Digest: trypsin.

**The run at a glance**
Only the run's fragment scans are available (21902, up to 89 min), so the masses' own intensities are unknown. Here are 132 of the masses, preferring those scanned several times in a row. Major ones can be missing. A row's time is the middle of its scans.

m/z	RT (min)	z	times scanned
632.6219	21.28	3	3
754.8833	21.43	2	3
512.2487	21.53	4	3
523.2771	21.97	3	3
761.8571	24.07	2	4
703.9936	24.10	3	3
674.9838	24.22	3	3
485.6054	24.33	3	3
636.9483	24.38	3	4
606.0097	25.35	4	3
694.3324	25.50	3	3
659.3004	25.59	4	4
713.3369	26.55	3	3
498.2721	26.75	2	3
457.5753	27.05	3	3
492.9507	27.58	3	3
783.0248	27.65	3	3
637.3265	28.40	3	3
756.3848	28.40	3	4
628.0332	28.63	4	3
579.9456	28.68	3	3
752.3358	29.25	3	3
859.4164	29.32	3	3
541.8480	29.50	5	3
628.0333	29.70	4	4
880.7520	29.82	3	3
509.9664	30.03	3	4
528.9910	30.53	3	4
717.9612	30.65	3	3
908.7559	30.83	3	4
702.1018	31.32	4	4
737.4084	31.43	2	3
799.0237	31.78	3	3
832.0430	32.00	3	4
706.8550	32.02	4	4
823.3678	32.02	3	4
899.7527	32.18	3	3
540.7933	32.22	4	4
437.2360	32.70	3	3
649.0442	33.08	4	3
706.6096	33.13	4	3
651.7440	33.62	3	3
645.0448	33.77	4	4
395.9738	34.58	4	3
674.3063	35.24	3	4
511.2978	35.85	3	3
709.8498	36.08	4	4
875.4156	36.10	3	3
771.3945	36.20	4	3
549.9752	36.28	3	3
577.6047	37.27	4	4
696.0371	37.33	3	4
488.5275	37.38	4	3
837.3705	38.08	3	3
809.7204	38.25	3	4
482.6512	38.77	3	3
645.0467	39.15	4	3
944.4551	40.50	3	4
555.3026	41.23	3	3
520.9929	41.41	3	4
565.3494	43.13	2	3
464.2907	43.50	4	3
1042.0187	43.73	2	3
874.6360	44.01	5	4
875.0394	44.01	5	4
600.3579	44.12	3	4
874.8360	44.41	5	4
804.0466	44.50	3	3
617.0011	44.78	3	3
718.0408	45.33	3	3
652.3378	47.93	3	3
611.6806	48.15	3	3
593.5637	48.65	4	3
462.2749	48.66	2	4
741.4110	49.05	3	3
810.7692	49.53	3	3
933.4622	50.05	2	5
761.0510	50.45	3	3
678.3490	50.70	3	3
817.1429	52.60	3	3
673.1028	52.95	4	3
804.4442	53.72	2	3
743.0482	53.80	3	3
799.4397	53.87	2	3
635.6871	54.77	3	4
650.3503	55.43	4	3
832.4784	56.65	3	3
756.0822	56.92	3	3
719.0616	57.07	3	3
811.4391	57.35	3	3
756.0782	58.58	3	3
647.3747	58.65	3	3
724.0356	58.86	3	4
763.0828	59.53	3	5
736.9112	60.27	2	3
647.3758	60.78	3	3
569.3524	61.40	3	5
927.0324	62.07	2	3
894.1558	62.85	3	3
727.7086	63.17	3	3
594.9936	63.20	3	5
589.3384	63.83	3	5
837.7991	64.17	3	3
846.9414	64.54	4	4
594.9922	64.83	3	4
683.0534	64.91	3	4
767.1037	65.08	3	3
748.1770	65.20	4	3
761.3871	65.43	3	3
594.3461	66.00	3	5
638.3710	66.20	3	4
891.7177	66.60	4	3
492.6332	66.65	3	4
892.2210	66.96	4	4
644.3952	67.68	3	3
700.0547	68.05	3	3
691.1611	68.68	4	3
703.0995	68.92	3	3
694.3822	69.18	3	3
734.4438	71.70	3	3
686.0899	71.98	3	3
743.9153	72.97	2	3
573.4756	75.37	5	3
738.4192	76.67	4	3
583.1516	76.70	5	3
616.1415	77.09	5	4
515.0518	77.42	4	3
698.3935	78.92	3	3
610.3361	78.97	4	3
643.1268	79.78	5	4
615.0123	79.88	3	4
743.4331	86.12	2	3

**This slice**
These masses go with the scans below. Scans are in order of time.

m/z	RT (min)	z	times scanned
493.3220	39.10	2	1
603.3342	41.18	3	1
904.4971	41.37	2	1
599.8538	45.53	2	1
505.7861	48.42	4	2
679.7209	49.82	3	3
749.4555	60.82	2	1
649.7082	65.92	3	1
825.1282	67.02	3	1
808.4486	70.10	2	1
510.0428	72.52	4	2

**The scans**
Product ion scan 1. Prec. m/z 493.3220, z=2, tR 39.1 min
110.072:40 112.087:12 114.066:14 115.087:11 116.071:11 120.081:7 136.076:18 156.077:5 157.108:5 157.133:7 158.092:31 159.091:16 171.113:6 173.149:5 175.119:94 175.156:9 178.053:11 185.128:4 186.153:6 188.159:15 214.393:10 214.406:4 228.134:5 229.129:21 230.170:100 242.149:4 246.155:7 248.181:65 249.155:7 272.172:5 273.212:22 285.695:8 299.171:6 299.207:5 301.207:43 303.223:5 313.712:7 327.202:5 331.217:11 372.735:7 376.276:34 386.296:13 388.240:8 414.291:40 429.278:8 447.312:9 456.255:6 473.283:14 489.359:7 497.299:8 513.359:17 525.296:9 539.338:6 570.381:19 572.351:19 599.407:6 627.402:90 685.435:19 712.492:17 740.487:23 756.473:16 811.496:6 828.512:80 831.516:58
Peptide call: (+229.16)-AIVGGIAR [very strong]
Peak annotations:
175.119 → y1 +R
246.155 → y2 +A
473.283 → y5 +GGI
572.351 → y6 +V
685.435 → y7 +I
301.207 → b1 +(+229.16)-A
414.291 → b2 +I
513.359 → b3 +V
570.381 → b4 +G
627.402 → b5 +G
740.487 → b6 +I
157.108 → y1-H2O
158.092 → y1-NH3
229.129 → y2-NH3
456.255 → y5-NH3
273.212 → a1
386.296 → a2
599.407 → a5
712.492 → a6
228.134 → int GGI
242.149 → int GIA
299.171 → int GGIA
327.202 → int IVGG
112.087 → R-NH3 immonium
230.170 → tag ion

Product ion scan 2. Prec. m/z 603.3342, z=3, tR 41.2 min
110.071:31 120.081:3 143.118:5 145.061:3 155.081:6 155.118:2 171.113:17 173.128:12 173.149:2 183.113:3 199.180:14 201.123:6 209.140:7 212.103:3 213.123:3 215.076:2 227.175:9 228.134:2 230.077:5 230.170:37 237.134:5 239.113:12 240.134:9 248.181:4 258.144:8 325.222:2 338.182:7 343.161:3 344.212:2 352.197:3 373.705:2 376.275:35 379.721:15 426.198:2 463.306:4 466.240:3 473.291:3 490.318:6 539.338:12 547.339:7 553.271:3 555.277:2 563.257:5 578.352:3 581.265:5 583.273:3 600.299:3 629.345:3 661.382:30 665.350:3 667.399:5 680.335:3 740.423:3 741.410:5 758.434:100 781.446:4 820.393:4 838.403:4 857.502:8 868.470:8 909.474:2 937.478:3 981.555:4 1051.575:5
Peptide call: IGSLDNITHVPGGGNK(+229.16) [very strong]
Peak annotations:
376.275 → y1 +K(+229.16)
490.318 → y2 +N
547.339 → y3 +G
661.382 → y5 +GG
758.434 → y6 +P
379.721 → y6++
857.502 → y7 +V
171.113 → b2 +IG
258.144 → b3 +S
600.299 → b6 +LDN
473.291 → y2-NH3
741.410 → y6-NH3
240.134 → b3-H2O
583.273 → b6-NH3
143.118 → a2
145.061 → int GS
155.081 → int PG
173.128 → int SL-CO
183.113 → int SL-H2O
201.123 → int SL
209.140 → int HV-CO
212.103 → int PGG
228.134 → int NI
230.077 → int DN
237.134 → int HV
239.113 → int TH
338.182 → int THV
343.161 → int LDN
352.197 → int ITH
466.240 → int NITH
110.071 → H immonium
230.170 → tag ion

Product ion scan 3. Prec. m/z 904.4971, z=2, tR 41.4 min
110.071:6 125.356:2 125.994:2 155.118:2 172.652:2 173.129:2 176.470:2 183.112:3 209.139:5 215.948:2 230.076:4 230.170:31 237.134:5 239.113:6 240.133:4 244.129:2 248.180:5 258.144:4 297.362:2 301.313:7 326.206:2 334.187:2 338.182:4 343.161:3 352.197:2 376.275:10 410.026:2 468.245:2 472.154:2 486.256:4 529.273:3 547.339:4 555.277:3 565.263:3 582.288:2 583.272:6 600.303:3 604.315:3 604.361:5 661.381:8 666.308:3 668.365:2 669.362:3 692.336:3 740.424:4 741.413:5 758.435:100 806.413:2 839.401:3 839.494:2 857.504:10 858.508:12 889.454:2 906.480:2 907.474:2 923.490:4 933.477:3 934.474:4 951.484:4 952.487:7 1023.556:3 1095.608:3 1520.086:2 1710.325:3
Same neutral mass as scan 2, at another charge and at about the same time. Recurring here: scan 2's b3, b6, y1, y3, y5, y6 and y7.
Peptide call: IGSLDNITHVPGGGNK(+229.16) [very strong]
Peak annotations:
376.275 → y1 +K(+229.16)
547.339 → y3 +GN
604.361 → y4 +G
661.381 → y5 +G
758.435 → y6 +P
857.504 → y7 +V
1095.608 → y9 +TH
258.144 → b3 +IGS
486.256 → b5 +LD
600.303 → b6 +N
951.484 → b9 +ITH
741.413 → y6-NH3
240.133 → b3-H2O
468.245 → b5-H2O
582.288 → b6-H2O
583.272 → b6-NH3
933.477 → b9-H2O
923.490 → a9
209.139 → int HV-CO
230.076 → int DN
237.134 → int HV
239.113 → int TH
334.187 → int HVP
338.182 → int THV
343.161 → int LDN
352.197 → int ITH
110.071 → H immonium
230.170 → tag ion

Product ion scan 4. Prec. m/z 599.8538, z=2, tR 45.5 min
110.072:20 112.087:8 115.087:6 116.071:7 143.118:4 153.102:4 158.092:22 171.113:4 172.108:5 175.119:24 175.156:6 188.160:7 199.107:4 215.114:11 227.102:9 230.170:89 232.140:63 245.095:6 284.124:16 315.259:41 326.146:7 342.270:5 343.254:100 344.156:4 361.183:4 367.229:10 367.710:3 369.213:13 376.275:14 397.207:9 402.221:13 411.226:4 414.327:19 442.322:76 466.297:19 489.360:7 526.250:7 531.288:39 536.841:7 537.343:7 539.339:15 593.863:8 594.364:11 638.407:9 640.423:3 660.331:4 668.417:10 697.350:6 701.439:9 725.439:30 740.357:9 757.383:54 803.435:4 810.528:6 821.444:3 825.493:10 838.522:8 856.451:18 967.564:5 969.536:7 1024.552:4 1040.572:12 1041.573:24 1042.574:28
Peptide call: (+229.16)-LVPEGIEGR [very strong]
Peak annotations:
175.119 → y1 +R
232.140 → y2 +G
361.183 → y3 +E
531.288 → y5 +GI
660.331 → y6 +E
757.383 → y7 +P
856.451 → y8 +V
343.254 → b1 +(+229.16)-L
442.322 → b2 +V
668.417 → b4 +PE
725.439 → b5 +G
838.522 → b6 +I
967.564 → b7 +E
158.092 → y1-NH3
215.114 → y2-NH3
344.156 → y3-NH3
740.357 → y7-NH3
315.259 → a1
414.327 → a2
640.423 → a4
810.528 → a6
143.118 → int GI-CO
171.113 → int GI
199.107 → int PE-CO
227.102 → int PE
284.124 → int PEG
397.207 → int PEGI
526.250 → int PEGIE
112.087 → R-NH3 immonium
230.170 → tag ion

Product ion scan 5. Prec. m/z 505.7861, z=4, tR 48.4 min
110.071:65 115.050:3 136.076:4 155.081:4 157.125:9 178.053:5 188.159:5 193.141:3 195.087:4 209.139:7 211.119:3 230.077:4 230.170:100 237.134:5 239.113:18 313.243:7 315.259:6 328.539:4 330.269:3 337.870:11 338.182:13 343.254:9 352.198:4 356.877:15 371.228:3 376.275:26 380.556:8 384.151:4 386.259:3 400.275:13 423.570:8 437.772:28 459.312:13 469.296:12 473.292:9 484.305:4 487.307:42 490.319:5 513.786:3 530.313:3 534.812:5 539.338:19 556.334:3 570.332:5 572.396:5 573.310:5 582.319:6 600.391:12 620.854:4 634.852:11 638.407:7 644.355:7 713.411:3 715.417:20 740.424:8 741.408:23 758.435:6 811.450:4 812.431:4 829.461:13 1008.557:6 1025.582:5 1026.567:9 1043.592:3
Peptide call: no reliable match

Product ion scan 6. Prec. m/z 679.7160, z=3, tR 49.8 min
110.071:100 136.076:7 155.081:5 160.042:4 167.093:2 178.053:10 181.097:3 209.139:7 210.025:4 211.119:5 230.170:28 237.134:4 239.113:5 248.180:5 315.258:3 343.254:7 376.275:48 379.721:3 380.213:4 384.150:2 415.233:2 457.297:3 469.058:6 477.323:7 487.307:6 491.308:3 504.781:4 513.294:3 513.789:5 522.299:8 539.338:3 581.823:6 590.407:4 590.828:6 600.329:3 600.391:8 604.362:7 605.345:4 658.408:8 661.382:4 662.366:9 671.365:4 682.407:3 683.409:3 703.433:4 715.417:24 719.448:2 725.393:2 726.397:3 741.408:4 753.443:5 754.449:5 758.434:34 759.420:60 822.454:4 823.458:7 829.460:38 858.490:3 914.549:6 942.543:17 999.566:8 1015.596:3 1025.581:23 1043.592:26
Against scan 2, this peptide measures about 229.15 Da heavier. Shared peaks include that scan's y1, y5, y6 and y6++. Shifted by that mass: that scan's b6 to 829.460.
Peptide call: (+229.16)-IGSLDNITHVPGGGNK(+229.16) [strong]
Peak annotations:
376.275 → y1 +K(+229.16)
604.362 → y4 +GGN
661.382 → y5 +G
758.434 → y6 +P
379.721 → y6++
343.254 → b1 +(+229.16)-I
487.307 → b3 +GS
600.391 → b4 +L
715.417 → b5 +D
829.460 → b6 +N
942.543 → b7 +I
1043.592 → b8 +T
590.828 → b9++ +H
741.408 → y6-NH3
1025.581 → b8-H2O
581.823 → b9-H2O++
315.258 → a1
914.549 → a7
1015.596 → a8
155.081 → int PG
209.139 → int HV-CO
211.119 → int TH-CO
237.134 → int HV
239.113 → int TH
110.071 → H immonium
230.170 → tag ion

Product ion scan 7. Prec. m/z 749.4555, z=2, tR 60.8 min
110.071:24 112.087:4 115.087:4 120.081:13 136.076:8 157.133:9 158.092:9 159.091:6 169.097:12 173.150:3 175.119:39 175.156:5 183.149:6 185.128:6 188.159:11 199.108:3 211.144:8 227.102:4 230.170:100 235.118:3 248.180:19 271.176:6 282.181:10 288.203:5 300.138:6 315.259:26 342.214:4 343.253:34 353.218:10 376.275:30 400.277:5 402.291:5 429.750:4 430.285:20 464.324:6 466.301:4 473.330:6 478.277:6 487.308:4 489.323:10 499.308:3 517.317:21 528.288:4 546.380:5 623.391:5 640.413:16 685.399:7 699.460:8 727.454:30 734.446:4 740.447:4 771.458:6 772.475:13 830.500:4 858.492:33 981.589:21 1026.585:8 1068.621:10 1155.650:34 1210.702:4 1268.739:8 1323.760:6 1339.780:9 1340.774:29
Peptide call: (+229.16)-LSSPIMPAIAIR [very strong]
Peak annotations:
175.119 → y1 +R
288.203 → y2 +I
640.413 → y6
771.458 → y7 +M
981.589 → y9 +PI
1068.621 → y10 +S
1155.650 → y11 +S
343.253 → b1 +(+229.16)-L
430.285 → b2 +S
517.317 → b3 +S
727.454 → b5 +PI
858.492 → b6 +M
1026.585 → b8 +PA
1210.702 → b10 +IA
158.092 → y1-NH3
271.176 → y2-NH3
342.214 → y3-NH3
623.391 → y6-NH3
499.308 → b3-H2O
315.259 → a1
402.291 → a2
489.323 → a3
699.460 → a5
830.500 → a6
740.447 → parent-H2O++
157.133 → int AI-CO
169.097 → int PA
183.149 → int PI-CO
185.128 → int AI
211.144 → int PI
282.181 → int PAI
300.138 → int MPA
353.218 → int PAIA
466.301 → int PAIAI
112.087 → R-NH3 immonium
230.170 → tag ion

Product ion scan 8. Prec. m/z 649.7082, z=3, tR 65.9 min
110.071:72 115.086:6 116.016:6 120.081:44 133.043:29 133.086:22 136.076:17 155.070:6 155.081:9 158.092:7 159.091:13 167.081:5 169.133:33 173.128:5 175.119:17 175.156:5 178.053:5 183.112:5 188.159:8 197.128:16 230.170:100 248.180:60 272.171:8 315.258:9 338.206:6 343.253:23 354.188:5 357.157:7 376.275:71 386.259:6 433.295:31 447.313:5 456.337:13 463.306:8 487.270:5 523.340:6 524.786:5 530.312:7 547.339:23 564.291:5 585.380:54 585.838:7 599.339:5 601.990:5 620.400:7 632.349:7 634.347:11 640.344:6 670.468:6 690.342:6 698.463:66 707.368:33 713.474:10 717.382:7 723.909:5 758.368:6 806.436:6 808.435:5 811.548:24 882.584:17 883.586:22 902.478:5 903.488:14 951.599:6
Peptide call: (+229.16)-LLEIIAC(+57.02)PVC(+57.02)NGK(+229.16) via the M+2 peak [very strong]
Peak annotations:
376.275 → y1 +K(+229.16)
433.295 → y2 +G
547.339 → y3 +N
707.368 → y4 +C(+57.02)
354.188 → y4++
806.436 → y5 +V
903.488 → y6 +P
343.253 → b1 +(+229.16)-L
456.337 → b2 +L
585.380 → b3 +E
698.463 → b4 +I
811.548 → b5 +I
882.584 → b6 +A
530.312 → y3-NH3
690.342 → y4-NH3
315.258 → a1
670.468 → a4
357.157 → int C(+57.02)PV
133.043 → C(cam) immonium
230.170 → tag ion
883.586 → b6 isotope

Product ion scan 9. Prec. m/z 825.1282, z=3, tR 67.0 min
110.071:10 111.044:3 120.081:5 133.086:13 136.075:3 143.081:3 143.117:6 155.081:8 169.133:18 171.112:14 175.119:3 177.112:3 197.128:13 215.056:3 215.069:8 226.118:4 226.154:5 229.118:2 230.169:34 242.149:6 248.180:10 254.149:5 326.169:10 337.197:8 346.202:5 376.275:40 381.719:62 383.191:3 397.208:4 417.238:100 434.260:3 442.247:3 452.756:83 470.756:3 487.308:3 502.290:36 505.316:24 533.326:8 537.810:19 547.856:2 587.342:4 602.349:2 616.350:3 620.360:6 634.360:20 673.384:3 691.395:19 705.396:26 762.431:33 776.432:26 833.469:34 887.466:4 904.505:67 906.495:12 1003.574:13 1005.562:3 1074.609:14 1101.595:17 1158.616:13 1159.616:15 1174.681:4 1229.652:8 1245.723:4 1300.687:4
Peptide call: (+229.16)-FGVSAAAAVAVAAGPVEAAEEK(+229.16) [very strong]
Peak annotations:
376.275 → y1 +K(+229.16)
505.316 → y2 +E
634.360 → y3 +E
705.396 → y4 +A
776.432 → y5 +A
1101.595 → y8 +PVE
1158.616 → y9 +G
1229.652 → y10 +A
1300.687 → y11 +A
434.260 → b2 +(+229.16)-FG
533.326 → b3 +V
620.360 → b4 +S
691.395 → b5 +A
762.431 → b6 +A
833.469 → b7 +A
904.505 → b8 +A
1003.574 → b9 +V
1074.609 → b10 +A
487.308 → y2-H2O
616.350 → y3-H2O
887.466 → y6-H2O
602.349 → b4-H2O
673.384 → b5-H2O
143.081 → int AA
143.117 → int AV-CO
155.081 → int GP
169.133 → int PV-CO
171.112 → int AV
197.128 → int PV
226.118 → int AGP
229.118 → int VE
242.149 → int AAV
254.149 → int GPV
326.169 → int PVE
383.191 → int GPVE
397.208 → int PVEA
120.081 → F immonium
230.169 → tag ion
1159.616 → y9 isotope

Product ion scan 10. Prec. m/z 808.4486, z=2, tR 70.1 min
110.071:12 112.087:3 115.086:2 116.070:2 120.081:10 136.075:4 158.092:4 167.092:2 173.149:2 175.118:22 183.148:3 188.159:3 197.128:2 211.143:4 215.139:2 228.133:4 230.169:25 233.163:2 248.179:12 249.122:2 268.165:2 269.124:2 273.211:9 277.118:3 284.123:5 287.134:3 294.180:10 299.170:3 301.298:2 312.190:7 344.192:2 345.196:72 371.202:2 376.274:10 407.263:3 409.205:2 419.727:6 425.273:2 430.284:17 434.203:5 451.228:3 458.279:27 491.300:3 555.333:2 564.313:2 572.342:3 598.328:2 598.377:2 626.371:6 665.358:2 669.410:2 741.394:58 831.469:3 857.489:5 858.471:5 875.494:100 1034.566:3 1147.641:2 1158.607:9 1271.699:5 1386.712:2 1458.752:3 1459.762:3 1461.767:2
Peptide call: (+229.16)-DLPADPLTLFER [very strong]
Peak annotations:
175.118 → y1 +R
451.228 → y3 +FE
564.313 → y4 +L
665.358 → y5 +T
875.494 → y7 +PL
1158.607 → y10 +PAD
1271.699 → y11 +L
345.196 → b1 +(+229.16)-D
458.279 → b2 +L
555.333 → b3 +P
626.371 → b4 +A
741.394 → b5 +D
158.092 → y1-NH3
287.134 → y2-NH3
434.203 → y3-NH3
857.489 → y7-H2O
858.471 → y7-NH3
1034.566 → b8-H2O
1147.641 → b9-H2O
430.284 → a2
598.377 → a4
183.148 → int LP-CO
197.128 → int LT-H2O
211.143 → int LP
215.139 → int LT
249.122 → int FE-CO
277.118 → int FE
284.123 → int PAD
294.180 → int PLT-H2O
312.190 → int PLT
425.273 → int PLTL
572.342 → int PLTLF
112.087 → R-NH3 immonium
120.081 → F immonium
230.169 → tag ion

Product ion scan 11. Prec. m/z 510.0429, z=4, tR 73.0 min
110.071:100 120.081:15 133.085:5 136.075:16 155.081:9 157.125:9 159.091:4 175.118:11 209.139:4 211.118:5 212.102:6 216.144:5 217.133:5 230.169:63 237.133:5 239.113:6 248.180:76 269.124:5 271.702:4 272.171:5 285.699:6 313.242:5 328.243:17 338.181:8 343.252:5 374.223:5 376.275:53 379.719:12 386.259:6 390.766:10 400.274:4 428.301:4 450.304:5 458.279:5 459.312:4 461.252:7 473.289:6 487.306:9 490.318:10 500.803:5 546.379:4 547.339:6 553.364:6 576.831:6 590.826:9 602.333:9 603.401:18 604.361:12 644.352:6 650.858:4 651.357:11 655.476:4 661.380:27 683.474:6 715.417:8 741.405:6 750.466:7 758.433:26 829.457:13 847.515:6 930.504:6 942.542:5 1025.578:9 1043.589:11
The same neutral mass as scan 6, in a different charge state, but 23 min later. Shared peaks include scan 6's b7, b8, b9++, y1, y4, y5, y6 and y6++.
Peptide call: (+229.16)-IGSLDNITHVPGGGNK(+229.16) [very strong]
Peak annotations:
376.275 → y1 +K(+229.16)
490.318 → y2 +N
547.339 → y3 +G
604.361 → y4 +G
661.380 → y5 +G
758.433 → y6 +P
379.719 → y6++
343.252 → b1 +(+229.16)-I
400.274 → b2 +G
487.306 → b3 +S
715.417 → b5 +LD
829.457 → b6 +N
942.542 → b7 +I
1043.589 → b8 +T
590.826 → b9++ +H
473.289 → y2-NH3
644.352 → y5-NH3
741.405 → y6-NH3
1025.578 → b8-H2O
459.312 → a3
155.081 → int PG
209.139 → int HV-CO
211.118 → int TH-CO
212.102 → int PGG
237.133 → int HV
239.113 → int TH
269.124 → int PGGG
338.181 → int THV
110.071 → H immonium
230.169 → tag ion

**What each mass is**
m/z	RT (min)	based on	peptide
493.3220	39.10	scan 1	(+229.16)-AIVGGIAR
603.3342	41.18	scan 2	IGSLDNITHVPGGGNK(+229.16)
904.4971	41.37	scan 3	IGSLDNITHVPGGGNK(+229.16)
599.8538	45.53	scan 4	(+229.16)-LVPEGIEGR
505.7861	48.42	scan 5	unlabelled
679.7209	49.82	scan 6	(+229.16)-IGSLDNITHVPGGGNK(+229.16)
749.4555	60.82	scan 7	(+229.16)-LSSPIMPAIAIR
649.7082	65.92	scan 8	(+229.16)-LLEIIAC(+57.02)PVC(+57.02)NGK(+229.16) via the M+2 peak
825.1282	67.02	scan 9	(+229.16)-FGVSAAAAVAVAAGPVEAAEEK(+229.16)
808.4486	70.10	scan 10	(+229.16)-DLPADPLTLFER
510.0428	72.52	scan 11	(+229.16)-IGSLDNITHVPGGGNK(+229.16)